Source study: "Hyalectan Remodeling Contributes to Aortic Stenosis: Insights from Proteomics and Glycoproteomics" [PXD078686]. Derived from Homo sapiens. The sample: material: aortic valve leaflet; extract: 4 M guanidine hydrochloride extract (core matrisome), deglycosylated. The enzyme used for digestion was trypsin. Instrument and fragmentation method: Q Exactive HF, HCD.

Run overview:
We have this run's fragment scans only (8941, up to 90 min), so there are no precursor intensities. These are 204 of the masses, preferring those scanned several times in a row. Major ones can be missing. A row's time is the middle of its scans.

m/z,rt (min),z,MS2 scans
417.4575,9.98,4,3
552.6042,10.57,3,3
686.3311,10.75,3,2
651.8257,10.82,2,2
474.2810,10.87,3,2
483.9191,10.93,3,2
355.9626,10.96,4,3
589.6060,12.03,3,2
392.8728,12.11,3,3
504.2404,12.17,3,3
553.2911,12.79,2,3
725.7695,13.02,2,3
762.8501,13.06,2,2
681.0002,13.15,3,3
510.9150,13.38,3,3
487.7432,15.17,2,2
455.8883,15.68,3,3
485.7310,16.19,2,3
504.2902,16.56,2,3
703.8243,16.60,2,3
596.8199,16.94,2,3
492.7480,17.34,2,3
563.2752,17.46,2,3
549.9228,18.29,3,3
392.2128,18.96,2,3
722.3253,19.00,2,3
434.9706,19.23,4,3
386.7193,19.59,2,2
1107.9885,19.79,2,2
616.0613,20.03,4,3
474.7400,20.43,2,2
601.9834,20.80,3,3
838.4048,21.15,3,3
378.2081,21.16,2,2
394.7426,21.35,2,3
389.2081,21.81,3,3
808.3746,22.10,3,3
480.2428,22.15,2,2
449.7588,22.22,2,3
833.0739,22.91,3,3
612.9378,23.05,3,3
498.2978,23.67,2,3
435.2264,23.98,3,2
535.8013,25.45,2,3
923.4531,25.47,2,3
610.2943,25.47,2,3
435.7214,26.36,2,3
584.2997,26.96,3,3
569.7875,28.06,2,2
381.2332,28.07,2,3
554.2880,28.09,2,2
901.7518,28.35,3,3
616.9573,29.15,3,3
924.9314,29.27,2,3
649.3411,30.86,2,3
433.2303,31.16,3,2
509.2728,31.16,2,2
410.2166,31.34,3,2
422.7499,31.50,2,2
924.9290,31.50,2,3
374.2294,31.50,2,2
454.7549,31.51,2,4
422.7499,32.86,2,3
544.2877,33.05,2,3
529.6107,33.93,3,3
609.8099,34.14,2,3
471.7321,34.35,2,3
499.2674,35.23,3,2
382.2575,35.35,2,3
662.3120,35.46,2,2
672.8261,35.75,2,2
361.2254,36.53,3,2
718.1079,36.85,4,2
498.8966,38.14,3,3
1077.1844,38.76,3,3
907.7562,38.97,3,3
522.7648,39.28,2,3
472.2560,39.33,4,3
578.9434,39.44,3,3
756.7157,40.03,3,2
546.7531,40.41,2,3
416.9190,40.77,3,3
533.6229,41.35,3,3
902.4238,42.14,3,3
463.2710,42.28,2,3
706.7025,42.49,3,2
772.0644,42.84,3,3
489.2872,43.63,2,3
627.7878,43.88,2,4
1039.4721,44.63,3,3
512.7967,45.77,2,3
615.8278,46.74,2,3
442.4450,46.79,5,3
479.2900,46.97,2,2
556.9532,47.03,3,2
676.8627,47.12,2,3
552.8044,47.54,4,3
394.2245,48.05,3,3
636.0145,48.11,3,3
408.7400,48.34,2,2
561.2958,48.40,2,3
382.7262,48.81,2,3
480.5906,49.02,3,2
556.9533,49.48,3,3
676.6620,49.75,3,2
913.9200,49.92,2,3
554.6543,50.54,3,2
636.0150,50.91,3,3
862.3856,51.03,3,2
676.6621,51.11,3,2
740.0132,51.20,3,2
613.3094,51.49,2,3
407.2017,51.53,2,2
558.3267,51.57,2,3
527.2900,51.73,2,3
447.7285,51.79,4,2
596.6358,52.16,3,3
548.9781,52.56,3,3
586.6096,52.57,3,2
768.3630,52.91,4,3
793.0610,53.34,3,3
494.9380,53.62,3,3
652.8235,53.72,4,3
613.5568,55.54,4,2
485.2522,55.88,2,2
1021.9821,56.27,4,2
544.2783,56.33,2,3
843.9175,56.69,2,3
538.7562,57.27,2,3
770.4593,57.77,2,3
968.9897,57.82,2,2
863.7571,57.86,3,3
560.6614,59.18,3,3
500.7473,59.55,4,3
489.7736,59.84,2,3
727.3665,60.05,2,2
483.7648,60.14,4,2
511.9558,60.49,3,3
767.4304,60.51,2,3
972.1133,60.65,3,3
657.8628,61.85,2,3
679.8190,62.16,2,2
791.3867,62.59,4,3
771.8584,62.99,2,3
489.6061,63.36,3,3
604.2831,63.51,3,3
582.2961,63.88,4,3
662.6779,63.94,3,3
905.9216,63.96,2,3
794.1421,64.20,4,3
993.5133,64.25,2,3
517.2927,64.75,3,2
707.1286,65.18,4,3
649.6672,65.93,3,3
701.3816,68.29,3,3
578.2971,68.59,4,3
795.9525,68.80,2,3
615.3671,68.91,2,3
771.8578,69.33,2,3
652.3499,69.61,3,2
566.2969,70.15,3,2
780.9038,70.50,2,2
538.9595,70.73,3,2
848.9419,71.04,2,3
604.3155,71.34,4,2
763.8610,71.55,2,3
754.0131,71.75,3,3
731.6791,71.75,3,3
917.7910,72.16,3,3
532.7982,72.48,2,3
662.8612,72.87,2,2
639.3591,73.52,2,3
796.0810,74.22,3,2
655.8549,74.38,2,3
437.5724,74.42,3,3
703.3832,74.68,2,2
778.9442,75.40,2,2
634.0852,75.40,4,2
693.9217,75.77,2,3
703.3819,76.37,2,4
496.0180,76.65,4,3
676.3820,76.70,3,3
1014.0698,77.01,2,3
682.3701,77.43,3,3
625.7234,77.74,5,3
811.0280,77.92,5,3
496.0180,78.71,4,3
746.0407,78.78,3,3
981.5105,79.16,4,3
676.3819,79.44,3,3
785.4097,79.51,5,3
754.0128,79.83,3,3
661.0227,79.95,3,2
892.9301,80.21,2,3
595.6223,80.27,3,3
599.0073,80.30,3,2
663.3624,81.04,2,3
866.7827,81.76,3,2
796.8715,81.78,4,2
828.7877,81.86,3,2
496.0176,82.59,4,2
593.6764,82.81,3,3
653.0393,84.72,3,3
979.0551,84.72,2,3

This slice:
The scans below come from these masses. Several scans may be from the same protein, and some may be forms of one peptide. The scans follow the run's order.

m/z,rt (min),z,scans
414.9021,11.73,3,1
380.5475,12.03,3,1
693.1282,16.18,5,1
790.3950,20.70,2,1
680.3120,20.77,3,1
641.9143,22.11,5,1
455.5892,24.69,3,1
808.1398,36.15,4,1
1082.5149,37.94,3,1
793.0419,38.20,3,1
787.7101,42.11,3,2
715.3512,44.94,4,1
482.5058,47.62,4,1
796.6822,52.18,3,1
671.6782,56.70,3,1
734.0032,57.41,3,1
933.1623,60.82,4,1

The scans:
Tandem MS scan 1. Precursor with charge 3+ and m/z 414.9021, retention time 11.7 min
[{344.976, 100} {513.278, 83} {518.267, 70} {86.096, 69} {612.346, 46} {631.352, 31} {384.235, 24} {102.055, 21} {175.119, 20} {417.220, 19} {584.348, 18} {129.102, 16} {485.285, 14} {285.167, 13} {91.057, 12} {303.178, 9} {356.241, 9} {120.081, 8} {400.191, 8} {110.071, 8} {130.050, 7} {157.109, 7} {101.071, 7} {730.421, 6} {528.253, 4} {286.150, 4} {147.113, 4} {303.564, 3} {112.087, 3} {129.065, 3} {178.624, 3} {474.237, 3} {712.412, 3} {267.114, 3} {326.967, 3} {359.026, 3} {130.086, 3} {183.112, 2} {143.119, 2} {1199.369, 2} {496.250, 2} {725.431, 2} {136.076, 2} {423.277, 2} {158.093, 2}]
Peak labels:
86.096	imm L/I
101.071	imm Q
102.055	imm E
112.087	imm R-NH3
157.109	y_1-H2O
158.093	y_1-NH3
175.119	y_1
285.167	b_2
286.150	y_2-NH3
303.178	y_2
356.241	a_3
384.235	b_3
400.191	y_3-NH3
417.220	y_3
485.285	a_4
496.250	b_4-NH3
513.278	b_4
518.267	y_4
584.348	a_5
612.346	b_5
631.352	y_5
712.412	y_6-H2O
725.431	b_6
730.421	y_6
Top hit: RQVEVLTNQR
Reliability: 0.99
Other possibilities: none
Protein: Desmin (DES, P17661)

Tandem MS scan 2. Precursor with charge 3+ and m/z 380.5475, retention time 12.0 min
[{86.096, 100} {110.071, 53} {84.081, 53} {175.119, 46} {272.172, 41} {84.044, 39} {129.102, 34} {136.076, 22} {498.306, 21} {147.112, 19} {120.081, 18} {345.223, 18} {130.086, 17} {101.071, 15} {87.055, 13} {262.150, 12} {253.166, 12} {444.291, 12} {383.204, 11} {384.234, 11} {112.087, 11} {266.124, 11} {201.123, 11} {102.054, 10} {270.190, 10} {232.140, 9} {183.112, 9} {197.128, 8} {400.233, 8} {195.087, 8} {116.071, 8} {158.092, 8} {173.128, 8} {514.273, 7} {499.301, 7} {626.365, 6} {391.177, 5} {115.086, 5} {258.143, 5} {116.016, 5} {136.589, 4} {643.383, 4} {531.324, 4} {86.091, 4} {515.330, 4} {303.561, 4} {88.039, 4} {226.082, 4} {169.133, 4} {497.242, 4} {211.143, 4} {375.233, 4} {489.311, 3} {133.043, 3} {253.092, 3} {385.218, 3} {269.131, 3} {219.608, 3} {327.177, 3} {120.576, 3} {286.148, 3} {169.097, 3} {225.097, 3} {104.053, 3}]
Peak labels:
84.044	imm Q-NH3
86.096	imm L/I
87.055	imm N
88.039	imm D
101.071	imm Q
112.087	imm R-NH3
136.589	y_2++
158.092	y_1-NH3
175.119	y_1
253.166	b_2-NH3
270.190	b_2
272.172	y_2
383.204	y_3-NH3
385.218	internal-RLD
400.233	y_3
497.242	y_4-NH3
498.306	b_4
514.273	y_4
626.365	b_5
Top hit: LRLDQNQPR
Reliability: 0.99
Other possibilities: none
Protein: Papilin (PAPLN, O95428)
Another precursor seems to contribute: GHAPC[Carbamidomethyl]SSVLGR (3+), giving b_2 195.087, y_2 232.140, b_3 266.124, y_3 345.223, y_4 444.291, y_5 531.324

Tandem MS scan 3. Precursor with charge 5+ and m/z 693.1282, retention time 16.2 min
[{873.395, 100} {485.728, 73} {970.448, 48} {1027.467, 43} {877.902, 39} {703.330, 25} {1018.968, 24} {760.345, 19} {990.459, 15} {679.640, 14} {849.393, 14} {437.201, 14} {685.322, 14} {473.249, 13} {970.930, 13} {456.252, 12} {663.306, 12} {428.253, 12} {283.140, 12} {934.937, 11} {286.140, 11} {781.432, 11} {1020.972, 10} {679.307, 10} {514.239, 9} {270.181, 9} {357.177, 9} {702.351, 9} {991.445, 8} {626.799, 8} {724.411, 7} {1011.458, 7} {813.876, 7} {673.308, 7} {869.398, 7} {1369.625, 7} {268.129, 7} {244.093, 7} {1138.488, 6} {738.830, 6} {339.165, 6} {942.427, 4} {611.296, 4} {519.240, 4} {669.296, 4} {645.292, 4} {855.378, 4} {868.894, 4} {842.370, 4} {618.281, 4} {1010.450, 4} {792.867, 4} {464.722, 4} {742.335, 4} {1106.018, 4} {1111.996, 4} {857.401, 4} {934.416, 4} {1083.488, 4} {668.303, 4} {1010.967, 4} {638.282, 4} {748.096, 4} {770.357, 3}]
Peak labels:
268.129	internal-P[Oxidation]GP
270.181	b_3
283.140	internal-GPQ
286.140	internal-VGE
339.165	internal-P[Oxidation]GPA
437.201	y_9++
485.728	y_10++
514.239	y_11++
519.240	y_5
618.281	y_13-NH3++
626.799	y_13++
685.322	y_7-H2O
703.330	y_7
742.335	y_8-H2O
760.345	y_8
855.378	y_9-H2O
873.395	y_9
970.448	y_10
1010.450	y_11-NH3
1027.467	y_11
Top hit: GLVGEP[Oxidation]GPAGSKGESGNKGEP[Oxidation]GSAGPQGPP[Oxidation]GPSGEEGK
Reliability: 0.30
Other possibilities: none
Protein: Collagen alpha-2(I) chain (COL1A2, P08123), if the peptide is right

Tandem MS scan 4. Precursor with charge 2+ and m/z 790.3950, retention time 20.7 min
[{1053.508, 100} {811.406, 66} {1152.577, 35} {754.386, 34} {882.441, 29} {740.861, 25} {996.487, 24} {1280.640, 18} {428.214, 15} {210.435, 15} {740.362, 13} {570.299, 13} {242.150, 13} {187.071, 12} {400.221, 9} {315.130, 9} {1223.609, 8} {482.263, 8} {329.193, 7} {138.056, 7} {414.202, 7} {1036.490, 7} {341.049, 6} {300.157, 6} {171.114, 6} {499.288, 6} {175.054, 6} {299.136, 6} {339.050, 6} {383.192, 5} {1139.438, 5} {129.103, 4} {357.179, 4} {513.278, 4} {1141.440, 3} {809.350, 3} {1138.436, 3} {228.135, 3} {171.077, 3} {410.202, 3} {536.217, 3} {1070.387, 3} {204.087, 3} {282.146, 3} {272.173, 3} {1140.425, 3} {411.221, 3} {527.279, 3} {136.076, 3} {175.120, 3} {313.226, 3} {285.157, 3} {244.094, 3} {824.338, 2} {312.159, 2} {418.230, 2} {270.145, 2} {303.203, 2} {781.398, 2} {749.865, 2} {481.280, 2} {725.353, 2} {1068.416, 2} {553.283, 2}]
Peak labels:
171.077	internal-GP[Oxidation]
171.114	internal-IG
175.120	y_1
187.071	b_2
228.135	internal-GAV
242.150	internal-IGA
272.173	y_2
282.146	b_3-H2O
285.157	internal-GAVG
299.136	internal-GP[Oxidation]AG
300.157	b_3
329.193	y_3
357.179	b_4
400.221	a_5
410.202	b_5-H2O
428.214	b_5
499.288	a_6
513.278	y_5
527.279	b_6
570.299	y_6
754.386	y_8
781.398	precursor-H2O++
811.406	y_9
882.441	y_10
996.487	y_11
1036.490	y_12-NH3
1053.508	y_12
1152.577	y_13
1223.609	y_14
1280.640	y_15
Top hit: GEIGAVGNAGP[Oxidation]AGP[Oxidation]AGPR
Reliability: 0.75
Other possibilities: none
Protein: Collagen alpha-2(I) chain (COL1A2, P08123), if the peptide is right

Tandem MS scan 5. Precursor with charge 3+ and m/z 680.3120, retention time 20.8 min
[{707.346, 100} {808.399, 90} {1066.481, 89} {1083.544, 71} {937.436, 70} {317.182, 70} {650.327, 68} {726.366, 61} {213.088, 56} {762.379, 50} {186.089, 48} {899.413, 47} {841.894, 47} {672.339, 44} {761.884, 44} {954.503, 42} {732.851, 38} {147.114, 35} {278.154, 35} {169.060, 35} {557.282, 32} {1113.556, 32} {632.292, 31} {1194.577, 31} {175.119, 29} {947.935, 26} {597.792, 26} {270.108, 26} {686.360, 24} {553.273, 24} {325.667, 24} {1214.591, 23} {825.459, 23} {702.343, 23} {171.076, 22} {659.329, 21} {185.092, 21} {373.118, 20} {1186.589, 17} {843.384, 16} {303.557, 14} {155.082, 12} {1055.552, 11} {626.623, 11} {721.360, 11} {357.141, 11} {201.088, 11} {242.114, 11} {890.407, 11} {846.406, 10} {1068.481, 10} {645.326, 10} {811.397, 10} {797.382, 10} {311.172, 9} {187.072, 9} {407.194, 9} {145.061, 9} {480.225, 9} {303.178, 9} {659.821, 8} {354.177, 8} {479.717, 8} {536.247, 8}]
Peak labels:
145.061	b_2
155.082	internal-GP
175.119	y_1
185.092	internal-PS
213.088	internal-PD
242.114	b_3
270.108	internal-GPD
303.178	y_2
325.667	y_5++
354.177	y_6++
357.141	b_4
373.118	internal-PDC[Carbamidomethyl]
536.247	y_4-NH3
553.273	y_4
597.792	y_10++
632.292	y_17+++
645.326	y_11-H2O++
650.327	y_5
707.346	y_6
726.366	y_13++
761.884	y_14++
762.379	y_14++ iso1
808.399	y_7
841.894	y_15++
890.407	y_16-H2O++
899.413	y_16++
937.436	y_8
947.935	y_17++
1066.481	y_9
1194.577	y_10
Top hit: SGPDC[Carbamidomethyl]AGSLKEETGPSYQR
Reliability: 0.99
Other possibilities: none
Protein: Synaptopodin-2 (SYNPO2, Q9UMS6)

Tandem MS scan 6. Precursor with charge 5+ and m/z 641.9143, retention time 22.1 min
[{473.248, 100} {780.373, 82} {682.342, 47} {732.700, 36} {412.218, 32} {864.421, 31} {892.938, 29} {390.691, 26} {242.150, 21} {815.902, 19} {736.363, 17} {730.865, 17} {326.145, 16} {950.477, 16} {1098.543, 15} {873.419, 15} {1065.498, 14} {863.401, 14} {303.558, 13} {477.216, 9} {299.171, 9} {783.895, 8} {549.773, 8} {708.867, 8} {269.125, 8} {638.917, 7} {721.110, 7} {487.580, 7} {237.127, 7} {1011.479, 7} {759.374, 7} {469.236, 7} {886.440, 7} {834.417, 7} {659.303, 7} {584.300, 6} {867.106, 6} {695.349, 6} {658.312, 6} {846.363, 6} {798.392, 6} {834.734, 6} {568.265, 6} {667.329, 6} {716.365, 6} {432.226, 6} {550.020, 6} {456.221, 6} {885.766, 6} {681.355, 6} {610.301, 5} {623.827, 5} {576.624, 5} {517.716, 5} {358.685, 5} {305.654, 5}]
Peak labels:
237.127	y_4++
242.150	internal-P[Oxidation]K
269.125	b_3
299.171	internal-GP[Oxidation]K
305.654	y_5++
326.145	b_4
390.691	y_7++
412.218	internal-P[Oxidation]GP[Oxidation]K
456.221	y_4-NH3
473.248	y_4
487.580	y_14+++
576.624	y_17+++
584.300	internal-P[Oxidation]GKDGL
610.301	y_5
667.329	y_6
682.342	y_13++
730.865	y_14++
732.700	y_22+++
759.374	y_15++
780.373	y_7
815.902	y_16++
834.417	y_25+++
846.363	b_10-NH3
863.401	b_10
864.421	y_17++
873.419	b_19++
885.766	y_27+++
892.938	y_18++
950.477	y_9
1065.498	y_10
1098.543	y_22++
Top hit: GPNGPQGPTGFP[Oxidation]GP[Oxidation]KGPP[Oxidation]GPP[Oxidation]GKDGLP[Oxidation]GHP[Oxidation]GQR
Reliability: 0.70
Other possibilities: none
Protein: Collagen alpha-1(V) chain (COL5A1, P20908), if the peptide is right

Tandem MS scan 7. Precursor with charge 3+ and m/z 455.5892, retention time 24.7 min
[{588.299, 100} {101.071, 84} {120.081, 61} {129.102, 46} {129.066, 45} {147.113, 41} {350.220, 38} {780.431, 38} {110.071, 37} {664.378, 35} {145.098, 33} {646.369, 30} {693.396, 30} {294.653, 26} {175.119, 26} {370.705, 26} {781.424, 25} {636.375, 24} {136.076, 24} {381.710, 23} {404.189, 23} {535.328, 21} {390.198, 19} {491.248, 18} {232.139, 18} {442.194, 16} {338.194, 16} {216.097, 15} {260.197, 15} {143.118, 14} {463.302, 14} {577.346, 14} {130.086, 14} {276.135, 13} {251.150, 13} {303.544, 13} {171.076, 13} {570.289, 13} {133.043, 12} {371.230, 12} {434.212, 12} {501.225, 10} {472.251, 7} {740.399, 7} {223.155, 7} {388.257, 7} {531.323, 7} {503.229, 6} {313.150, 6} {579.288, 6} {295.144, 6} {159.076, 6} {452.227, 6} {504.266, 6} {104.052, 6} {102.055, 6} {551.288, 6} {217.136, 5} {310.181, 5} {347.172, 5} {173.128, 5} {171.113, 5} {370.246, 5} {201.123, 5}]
Peak labels:
102.055	imm E
110.071	imm H
129.102	y_1-H2O
130.086	y_1-NH3
147.113	y_1
294.653	y_5++
313.150	internal-PTN
350.220	b_3
390.198	y_3
442.194	internal-PTNE
452.227	internal-HINS
463.302	b_4
491.248	y_4
570.289	y_5-H2O
577.346	b_5
588.299	y_5
646.369	b_6-H2O
664.378	b_6
Top hit: IVHINSIPTNEK
Reliability: 0.99
Other possibilities: none
Protein: Synaptopodin-2 (SYNPO2, Q9UMS6)
Another precursor seems to contribute: GASGTFQLK (2+), giving b_2 129.066, b_3 216.097, y_2 260.197, y_3 388.257, y_4 535.328, y_5 636.375, y_6 693.396, y_7 780.431

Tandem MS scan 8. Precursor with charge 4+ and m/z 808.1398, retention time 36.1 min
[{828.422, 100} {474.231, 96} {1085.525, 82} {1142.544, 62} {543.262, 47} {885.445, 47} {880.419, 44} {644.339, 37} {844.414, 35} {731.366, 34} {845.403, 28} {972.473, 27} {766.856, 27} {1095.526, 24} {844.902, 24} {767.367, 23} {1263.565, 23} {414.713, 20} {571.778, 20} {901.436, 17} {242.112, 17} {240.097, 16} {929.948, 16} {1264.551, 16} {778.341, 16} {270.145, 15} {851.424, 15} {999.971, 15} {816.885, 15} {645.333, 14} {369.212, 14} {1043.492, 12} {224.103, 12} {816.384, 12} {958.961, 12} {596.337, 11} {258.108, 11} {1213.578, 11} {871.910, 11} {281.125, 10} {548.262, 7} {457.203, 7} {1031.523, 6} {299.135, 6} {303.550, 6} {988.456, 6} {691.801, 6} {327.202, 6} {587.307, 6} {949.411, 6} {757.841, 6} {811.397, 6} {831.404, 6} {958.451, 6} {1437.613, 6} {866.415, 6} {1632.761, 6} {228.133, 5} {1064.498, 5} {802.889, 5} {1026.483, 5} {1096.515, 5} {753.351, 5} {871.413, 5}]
Peak labels:
224.103	b_3-H2O
228.133	internal-VGA
240.097	internal-GP[Oxidation]S-H2O
242.112	b_3
258.108	internal-GP[Oxidation]S
270.145	internal-P[Oxidation]GV
281.125	b_4-H2O
299.135	b_4
327.202	internal-VVGA
369.212	internal-P[Oxidation]GVV
414.713	y_8++
457.203	y_4-NH3
474.231	y_4
543.262	y_11++
571.778	y_12++
587.307	y_5
644.339	y_6
731.366	y_7
757.841	b_17-H2O++
766.856	b_17++
778.341	b_9
811.397	y_8-NH3
816.384	b_18++
816.885	b_18++ iso1
828.422	y_8
844.902	b_19++
845.403	b_19++ iso1
871.413	b_20-H2O++
871.910	b_20-NH3++
880.419	b_20++
885.445	y_9
929.948	b_21++
949.411	b_11
958.451	b_22++
958.961	b_22++ iso1
972.473	y_10
999.971	b_23-H2O++
1064.498	b_25-NH3++
1085.525	y_11
1142.544	y_12
1213.578	y_13
1263.565	b_14
Top hit: GPSGPP[Oxidation]GPDGNKGEP[Oxidation]GVVGAVGTAGP[Oxidation]SGPSGLP[Oxidation]GER
Reliability: 0.65
Other possibilities: none
Protein: Collagen alpha-2(I) chain (COL1A2, P08123), if the peptide is right

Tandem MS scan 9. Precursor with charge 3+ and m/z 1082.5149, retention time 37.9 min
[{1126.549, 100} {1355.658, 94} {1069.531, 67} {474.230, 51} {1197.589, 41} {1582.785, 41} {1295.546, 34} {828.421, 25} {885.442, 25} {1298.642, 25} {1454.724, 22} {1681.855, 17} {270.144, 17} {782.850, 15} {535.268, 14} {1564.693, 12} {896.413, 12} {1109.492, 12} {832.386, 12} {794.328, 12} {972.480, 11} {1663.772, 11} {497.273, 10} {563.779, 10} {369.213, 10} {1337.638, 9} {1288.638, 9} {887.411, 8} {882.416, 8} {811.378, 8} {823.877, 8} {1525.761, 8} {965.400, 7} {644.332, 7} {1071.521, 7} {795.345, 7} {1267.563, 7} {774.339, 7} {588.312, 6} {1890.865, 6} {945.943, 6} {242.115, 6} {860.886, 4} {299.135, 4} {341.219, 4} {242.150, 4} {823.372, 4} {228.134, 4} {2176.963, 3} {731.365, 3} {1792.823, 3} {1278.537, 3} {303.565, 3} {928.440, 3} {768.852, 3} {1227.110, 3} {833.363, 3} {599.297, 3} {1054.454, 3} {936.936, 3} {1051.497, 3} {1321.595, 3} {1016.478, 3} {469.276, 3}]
Peak labels: no assignments
Top hit: unassigned

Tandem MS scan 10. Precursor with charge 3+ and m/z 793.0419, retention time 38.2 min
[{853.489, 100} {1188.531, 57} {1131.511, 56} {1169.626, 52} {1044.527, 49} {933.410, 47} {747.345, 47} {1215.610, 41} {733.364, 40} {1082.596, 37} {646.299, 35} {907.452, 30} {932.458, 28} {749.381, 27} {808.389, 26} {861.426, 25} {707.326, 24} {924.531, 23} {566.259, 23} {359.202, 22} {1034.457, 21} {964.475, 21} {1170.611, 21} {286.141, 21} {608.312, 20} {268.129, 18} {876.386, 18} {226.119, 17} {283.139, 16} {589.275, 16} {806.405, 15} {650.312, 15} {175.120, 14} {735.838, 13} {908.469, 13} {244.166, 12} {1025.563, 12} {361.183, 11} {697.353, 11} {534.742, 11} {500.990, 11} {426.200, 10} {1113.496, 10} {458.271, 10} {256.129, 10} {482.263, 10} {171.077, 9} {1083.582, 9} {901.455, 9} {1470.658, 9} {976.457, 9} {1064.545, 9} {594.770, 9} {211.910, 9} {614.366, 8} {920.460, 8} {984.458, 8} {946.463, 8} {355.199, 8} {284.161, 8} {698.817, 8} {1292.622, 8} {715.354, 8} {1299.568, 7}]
Peak labels:
171.077	internal-P[Oxidation]G
175.120	y_1
226.119	internal-PQ
256.129	b_3
268.129	internal-GPP[Oxidation]
283.139	internal-GPQ
286.141	y_5-H2O++
361.183	y_3
426.200	b_5
482.263	internal-P[Oxidation]P[Oxidation]GVV
566.259	y_11++
589.275	y_5
594.770	y_12++
646.299	y_6
698.817	y_14-NH3++
707.326	y_14++
735.838	y_15++
747.345	y_7
808.389	b_9
876.386	y_8
907.452	b_10
933.410	y_9
946.463	b_11-H2O
964.475	b_11
976.457	y_20++
1034.457	y_10
1113.496	y_11-H2O
1131.511	y_11
1188.531	y_12
1299.568	y_13-NH3
1470.658	y_15
Top hit: TGPP[Oxidation]GP[Oxidation]P[Oxidation]GVVGPQGPTGETGPMGER
Reliability: 0.70
Other possibilities: none
Protein: Collagen alpha-1(V) chain (COL5A1, P20908), if the peptide is right

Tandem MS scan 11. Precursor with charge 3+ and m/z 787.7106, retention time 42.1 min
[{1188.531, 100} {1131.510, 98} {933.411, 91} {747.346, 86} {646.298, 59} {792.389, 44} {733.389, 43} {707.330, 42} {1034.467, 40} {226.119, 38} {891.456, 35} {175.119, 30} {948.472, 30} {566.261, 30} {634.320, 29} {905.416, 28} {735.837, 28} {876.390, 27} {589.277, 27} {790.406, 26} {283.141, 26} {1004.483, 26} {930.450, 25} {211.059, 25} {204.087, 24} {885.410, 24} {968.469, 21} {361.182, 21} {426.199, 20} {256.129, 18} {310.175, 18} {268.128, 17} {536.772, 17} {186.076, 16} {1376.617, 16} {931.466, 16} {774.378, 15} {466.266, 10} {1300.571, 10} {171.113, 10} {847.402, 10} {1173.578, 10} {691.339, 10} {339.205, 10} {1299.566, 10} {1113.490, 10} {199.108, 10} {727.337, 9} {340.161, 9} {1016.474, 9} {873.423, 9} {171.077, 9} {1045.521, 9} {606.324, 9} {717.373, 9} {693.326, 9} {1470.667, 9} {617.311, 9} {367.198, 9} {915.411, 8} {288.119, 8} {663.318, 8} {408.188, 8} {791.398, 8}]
Peak labels:
171.077	internal-P[Oxidation]G
171.113	internal-PT-CO
175.119	y_1
199.108	internal-PT
226.119	internal-PQ
256.129	b_3
268.128	internal-GPP[Oxidation]
283.141	internal-GPQ
288.119	internal-TGE
340.161	internal-GPQG
361.182	y_3
367.198	internal-PP[Oxidation]GV
408.188	b_5-H2O
426.199	b_5
466.266	internal-PP[Oxidation]GVV
566.261	y_11++
589.277	y_5
646.298	y_6
693.326	b_8
707.330	y_14++
735.837	y_15++
747.346	y_7
774.378	b_9-H2O
792.389	b_9
876.390	y_8
891.456	b_10
933.411	y_9
948.472	b_11
968.469	y_20++
1034.467	y_10
1045.521	b_12
1113.490	y_11-H2O
1131.510	y_11
1173.578	b_13
1188.531	y_12
1299.566	y_13-NH3
1300.571	y_13-NH3 iso1
1470.667	y_15
Top hit: TGPP[Oxidation]GPP[Oxidation]GVVGPQGPTGETGPMGER
Reliability: 0.70
Other possibilities: none
Protein: Collagen alpha-1(V) chain (COL5A1, P20908), if the peptide is right

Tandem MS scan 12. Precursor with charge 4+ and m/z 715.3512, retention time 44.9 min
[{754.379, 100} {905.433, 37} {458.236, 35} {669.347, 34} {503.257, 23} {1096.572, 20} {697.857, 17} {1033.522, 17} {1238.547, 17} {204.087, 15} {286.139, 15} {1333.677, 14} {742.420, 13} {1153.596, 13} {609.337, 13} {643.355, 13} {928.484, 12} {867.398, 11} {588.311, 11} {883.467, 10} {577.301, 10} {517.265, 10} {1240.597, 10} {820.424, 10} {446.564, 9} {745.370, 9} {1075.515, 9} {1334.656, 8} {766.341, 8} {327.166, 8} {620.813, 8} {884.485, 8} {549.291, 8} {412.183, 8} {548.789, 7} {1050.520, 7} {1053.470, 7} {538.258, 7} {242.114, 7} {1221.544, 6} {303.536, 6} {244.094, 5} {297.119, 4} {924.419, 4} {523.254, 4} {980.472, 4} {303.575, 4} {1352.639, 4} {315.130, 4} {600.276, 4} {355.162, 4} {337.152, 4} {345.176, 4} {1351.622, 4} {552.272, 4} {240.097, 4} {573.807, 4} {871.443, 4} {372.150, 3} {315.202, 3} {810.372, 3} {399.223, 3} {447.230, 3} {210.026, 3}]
Peak labels:
242.114	internal-GPS
286.139	internal-GEV
297.119	b_3-H2O
315.130	b_3
355.162	internal-P[Oxidation]GPS
372.150	b_4
412.183	internal-EQGP
446.564	y_14+++
458.236	y_4
503.257	y_16+++
548.789	y_11++
549.291	y_11++ iso1
577.301	y_12++
600.276	internal-PP[Oxidation]GFQG
620.813	y_13++
643.355	y_6
669.347	y_14++
697.857	y_15++
742.420	y_7
745.370	y_16-H2O++
754.379	y_16++
928.484	y_9
1053.470	b_11
1096.572	y_11
1153.596	y_12
1238.547	b_13
1240.597	b_27-H2O++
1351.622	b_14
Top hit: GEQGPP[Oxidation]GPP[Oxidation]GFQGLP[Oxidation]GPSGPAGEVGKPGER
Reliability: 0.30
Other possibilities: none
Protein: Collagen alpha-2(I) chain (COL1A2, P08123), if the peptide is right

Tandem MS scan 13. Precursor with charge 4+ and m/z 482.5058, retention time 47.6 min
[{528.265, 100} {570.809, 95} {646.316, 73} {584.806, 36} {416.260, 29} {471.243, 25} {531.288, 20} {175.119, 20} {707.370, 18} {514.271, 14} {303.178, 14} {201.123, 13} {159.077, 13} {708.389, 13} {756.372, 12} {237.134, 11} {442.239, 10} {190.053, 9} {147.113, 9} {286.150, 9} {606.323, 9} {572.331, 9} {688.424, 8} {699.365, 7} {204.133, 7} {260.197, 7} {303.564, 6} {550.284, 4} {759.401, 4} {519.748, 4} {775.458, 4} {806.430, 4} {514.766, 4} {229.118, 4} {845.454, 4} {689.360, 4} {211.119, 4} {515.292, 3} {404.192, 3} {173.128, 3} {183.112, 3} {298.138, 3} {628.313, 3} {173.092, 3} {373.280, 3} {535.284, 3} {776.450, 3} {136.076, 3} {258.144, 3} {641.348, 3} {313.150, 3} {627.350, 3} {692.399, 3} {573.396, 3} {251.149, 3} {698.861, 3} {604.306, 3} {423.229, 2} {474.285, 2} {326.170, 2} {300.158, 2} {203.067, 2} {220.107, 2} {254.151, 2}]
Peak labels:
175.119	y_1
201.123	internal-VE-CO
211.119	b_2-NH3
229.118	internal-VE
286.150	y_2-NH3
303.178	y_2
416.260	y_3
442.239	b_4
471.243	b_8++
519.748	b_9-NH3++
528.265	b_9++
531.288	y_4
584.806	b_10++
641.348	b_11++
646.316	y_5
698.861	b_12++
756.372	b_13++
759.401	y_6
Top hit: ARVDVERDNLLDDLQR
Reliability: 0.99
Other possibilities: none
Protein: Desmin (DES, P17661)

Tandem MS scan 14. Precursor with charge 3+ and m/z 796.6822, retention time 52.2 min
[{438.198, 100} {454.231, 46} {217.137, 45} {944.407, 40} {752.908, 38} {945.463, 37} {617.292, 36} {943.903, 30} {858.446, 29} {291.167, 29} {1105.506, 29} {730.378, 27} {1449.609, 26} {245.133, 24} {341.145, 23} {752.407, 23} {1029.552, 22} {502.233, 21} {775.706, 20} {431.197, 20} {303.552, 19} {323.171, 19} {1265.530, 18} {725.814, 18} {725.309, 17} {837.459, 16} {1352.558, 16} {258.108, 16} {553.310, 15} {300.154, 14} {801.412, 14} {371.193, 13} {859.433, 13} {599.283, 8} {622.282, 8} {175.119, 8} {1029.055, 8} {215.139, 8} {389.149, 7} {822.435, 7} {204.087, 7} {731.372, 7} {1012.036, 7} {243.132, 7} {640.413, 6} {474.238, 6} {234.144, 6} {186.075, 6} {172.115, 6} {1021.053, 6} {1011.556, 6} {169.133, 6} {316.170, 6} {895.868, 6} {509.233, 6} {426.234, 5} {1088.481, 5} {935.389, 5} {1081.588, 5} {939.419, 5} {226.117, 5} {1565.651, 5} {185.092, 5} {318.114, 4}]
Peak labels:
185.092	internal-PS
217.137	a_2
226.117	internal-PQ
234.144	y_2
245.133	b_2
258.108	internal-ADA
291.167	y_3
300.154	internal-LAD
316.170	b_3
323.171	internal-PPQ
341.145	internal-PQD
371.193	internal-LADA
431.197	b_4
438.198	internal-PPQD
454.231	y_4
474.238	a_5
502.233	b_5
599.283	b_6
617.292	y_5
622.282	internal-PPQDPS
725.309	y_13++
725.814	y_13++ iso1
730.378	y_6
801.412	y_7
858.446	y_8
935.389	y_17-NH3++
939.419	b_9
943.903	y_17++
944.407	y_17++ iso1
945.463	y_9
1088.481	y_10-NH3
1105.506	y_10
1265.530	y_11
1352.558	y_12
1449.609	y_13
Top hit: MLADAPPQDPSC[Carbamidomethyl]C[Carbamidomethyl]SGALYYGSK
Reliability: 0.99
Other possibilities: none
Protein: Inter-alpha-trypsin inhibitor heavy chain H2 (ITIH2, P19823)

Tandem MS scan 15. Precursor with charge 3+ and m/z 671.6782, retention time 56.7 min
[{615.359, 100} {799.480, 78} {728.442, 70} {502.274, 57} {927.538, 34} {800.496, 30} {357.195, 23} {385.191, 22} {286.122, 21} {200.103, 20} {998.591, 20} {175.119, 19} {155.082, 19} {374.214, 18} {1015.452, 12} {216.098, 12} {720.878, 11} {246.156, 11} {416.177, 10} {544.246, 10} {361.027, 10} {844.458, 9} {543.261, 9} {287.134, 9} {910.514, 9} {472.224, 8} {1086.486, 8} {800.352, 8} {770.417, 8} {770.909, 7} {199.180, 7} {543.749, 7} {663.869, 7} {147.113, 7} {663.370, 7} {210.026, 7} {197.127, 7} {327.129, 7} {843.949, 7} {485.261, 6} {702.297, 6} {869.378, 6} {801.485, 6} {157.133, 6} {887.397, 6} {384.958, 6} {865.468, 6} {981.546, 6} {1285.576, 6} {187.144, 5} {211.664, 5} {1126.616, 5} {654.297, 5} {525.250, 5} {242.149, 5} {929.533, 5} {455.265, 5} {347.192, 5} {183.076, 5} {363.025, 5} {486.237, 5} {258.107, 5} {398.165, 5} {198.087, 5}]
Peak labels:
155.082	b_2
175.119	y_1
198.087	internal-SQ-H2O
200.103	internal-AQ
216.098	internal-SQ
242.149	internal-LQ
246.156	y_2
258.107	internal-QE
286.122	b_3
287.134	internal-SAQ
357.195	a_4
374.214	y_3
385.191	b_4
416.177	internal-SAQE
472.224	b_5
486.237	internal-PMVSA
502.274	y_4
525.250	b_6-H2O
543.261	b_6
615.359	y_5
654.297	b_7-NH3
728.442	y_6
799.480	y_7
800.352	b_8
869.378	b_9-H2O
887.397	b_9
910.514	y_8-NH3
927.538	y_8
981.546	y_9-NH3
1015.452	b_10
1086.486	b_11
1285.576	b_13
Top hit: GPMVSAQESQAQAILQQAR
Reliability: 0.99
Other possibilities: none
Protein: Collagen alpha-1(V) chain (COL5A1, P20908)

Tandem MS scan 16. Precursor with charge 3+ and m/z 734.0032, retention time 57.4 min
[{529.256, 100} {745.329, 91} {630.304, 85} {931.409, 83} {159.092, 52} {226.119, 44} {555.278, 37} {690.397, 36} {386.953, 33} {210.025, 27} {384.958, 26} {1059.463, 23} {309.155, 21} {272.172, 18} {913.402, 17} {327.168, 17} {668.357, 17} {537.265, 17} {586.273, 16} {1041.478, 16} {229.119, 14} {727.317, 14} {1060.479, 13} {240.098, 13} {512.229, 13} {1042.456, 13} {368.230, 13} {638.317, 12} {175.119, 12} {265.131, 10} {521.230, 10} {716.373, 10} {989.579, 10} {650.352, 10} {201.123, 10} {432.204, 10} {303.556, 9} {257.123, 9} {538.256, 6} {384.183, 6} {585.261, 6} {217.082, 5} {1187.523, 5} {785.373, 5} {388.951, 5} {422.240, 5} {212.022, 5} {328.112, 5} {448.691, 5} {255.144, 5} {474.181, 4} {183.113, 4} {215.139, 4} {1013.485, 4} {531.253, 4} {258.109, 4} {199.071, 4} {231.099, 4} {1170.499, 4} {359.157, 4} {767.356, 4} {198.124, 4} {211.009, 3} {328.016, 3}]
Peak labels:
159.092	imm W
175.119	y_1
198.124	internal-PQ-CO
199.071	internal-DT-H2O
201.123	a_2
215.139	internal-TL
217.082	internal-DT
226.119	internal-PQ
229.119	b_2
231.099	internal-TE
240.098	internal-EQ-H2O
255.144	y_2-NH3
257.123	internal-QQ
258.109	internal-EQ
265.131	y_4++
272.172	y_2
309.155	internal-PQT-H2O
327.168	internal-PQT
359.157	internal-TEQ
432.204	y_3
474.181	internal-DTEQ
512.229	y_4-NH3
521.230	y_8-H2O++
529.256	y_4
537.265	b_5-H2O
538.256	b_5-NH3
555.278	b_5
585.261	y_9-H2O++
630.304	y_5
650.352	b_6-H2O
668.357	b_6
727.317	y_6-H2O
745.329	y_6
913.402	y_7-H2O
931.409	y_7
1013.485	b_9
1059.463	y_8
1170.499	y_9-NH3
1187.523	y_9
Top hit: LDPQTLDTEQQWDTPC[Carbamidomethyl]PR
Reliability: 0.99
Other possibilities: none
Protein: Olfactomedin-like protein 3 (OLFML3, Q9NRN5)

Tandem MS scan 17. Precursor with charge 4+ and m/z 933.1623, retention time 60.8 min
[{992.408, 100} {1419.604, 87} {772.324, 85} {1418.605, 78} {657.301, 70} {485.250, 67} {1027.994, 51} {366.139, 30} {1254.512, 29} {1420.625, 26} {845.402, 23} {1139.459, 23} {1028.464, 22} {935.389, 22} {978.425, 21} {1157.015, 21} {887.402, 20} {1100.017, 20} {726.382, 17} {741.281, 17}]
Peak labels:
485.250	y_3
657.301	y_5
772.324	y_6
887.402	b_10
935.389	y_7
992.408	y_8
1027.994	b_23++
1100.017	b_25++
1139.459	y_9
1157.015	b_27++
1254.512	y_10
1420.625	b_16-NH3
Top hit: GPQGHQGPAGPP[Oxidation]GP[Oxidation]P[Oxidation]GPP[Oxidation]GPPGVSGGGYDFGYDGDFYR
Reliability: 0.10
Other possibilities: GPQGHQGPAGP[Oxidation]P[Oxidation]GPP[Oxidation]GPP[Oxidation]GPPGVSGGGYDFGYDGDFYR [0.10]; GPQGHQGPAGPP[Oxidation]GP[Oxidation]P[Oxidation]GPPGPP[Oxidation]GVSGGGYDFGYDGDFYR [0.10]; GPQGHQGPAGP[Oxidation]P[Oxidation]GPP[Oxidation]GPPGPP[Oxidation]GVSGGGYDFGYDGDFYR [0.10]
The peaks do not settle the modification site.
Protein: Collagen alpha-2(I) chain (COL1A2, P08123), if the peptide is right

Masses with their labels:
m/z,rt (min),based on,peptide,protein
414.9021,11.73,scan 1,RQVEVLTNQR,DES
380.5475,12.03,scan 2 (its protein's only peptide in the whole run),LRLDQNQPR,PAPLN (rests on one peptide)
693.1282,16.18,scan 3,GLVGEP[Oxidation]GPAGSKGESGNKGEP[Oxidation]GSAGPQGPP[Oxidation]GPSGEEGK (only a guess),"COL1A2, if the peptide is right"
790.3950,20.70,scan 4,GEIGAVGNAGP[Oxidation]AGP[Oxidation]AGPR (uncertain),"COL1A2, if the peptide is right"
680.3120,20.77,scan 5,SGPDC[Carbamidomethyl]AGSLKEETGPSYQR,SYNPO2
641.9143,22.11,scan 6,GPNGPQGPTGFP[Oxidation]GP[Oxidation]KGPP[Oxidation]GPP[Oxidation]GKDGLP[Oxidation]GHP[Oxidation]GQR (uncertain),"COL5A1, if the peptide is right"
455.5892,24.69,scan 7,IVHINSIPTNEK,SYNPO2
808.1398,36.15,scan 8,GPSGPP[Oxidation]GPDGNKGEP[Oxidation]GVVGAVGTAGP[Oxidation]SGPSGLP[Oxidation]GER (uncertain),"COL1A2, if the peptide is right"
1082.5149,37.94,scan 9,no label,-
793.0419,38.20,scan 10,TGPP[Oxidation]GP[Oxidation]P[Oxidation]GVVGPQGPTGETGPMGER (uncertain),"COL5A1, if the peptide is right"
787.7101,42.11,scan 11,TGPP[Oxidation]GPP[Oxidation]GVVGPQGPTGETGPMGER (uncertain),"COL5A1, if the peptide is right"
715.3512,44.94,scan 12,GEQGPP[Oxidation]GPP[Oxidation]GFQGLP[Oxidation]GPSGPAGEVGKPGER (only a guess),"COL1A2, if the peptide is right"
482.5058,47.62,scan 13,ARVDVERDNLLDDLQR,DES
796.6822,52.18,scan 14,MLADAPPQDPSC[Carbamidomethyl]C[Carbamidomethyl]SGALYYGSK,ITIH2
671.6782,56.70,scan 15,GPMVSAQESQAQAILQQAR,COL5A1
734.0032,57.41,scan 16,LDPQTLDTEQQWDTPC[Carbamidomethyl]PR,OLFML3
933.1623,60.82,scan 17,GPQGHQGPAGPP[Oxidation]GP[Oxidation]P[Oxidation]GPP[Oxidation]GPPGVSGGGYDFGYDGDFYR (only a guess),"COL1A2, if the peptide is right"

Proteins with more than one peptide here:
- Scans 1 and 13: 2 peptides of Desmin (DES, P17661). These scans cover residues 164-189 of its 470 residues.
- Scans 5 and 7: 2 peptides of Synaptopodin-2 (SYNPO2, Q9UMS6). These scans cover residues 148-166 and 238-249 of its 1093 residues.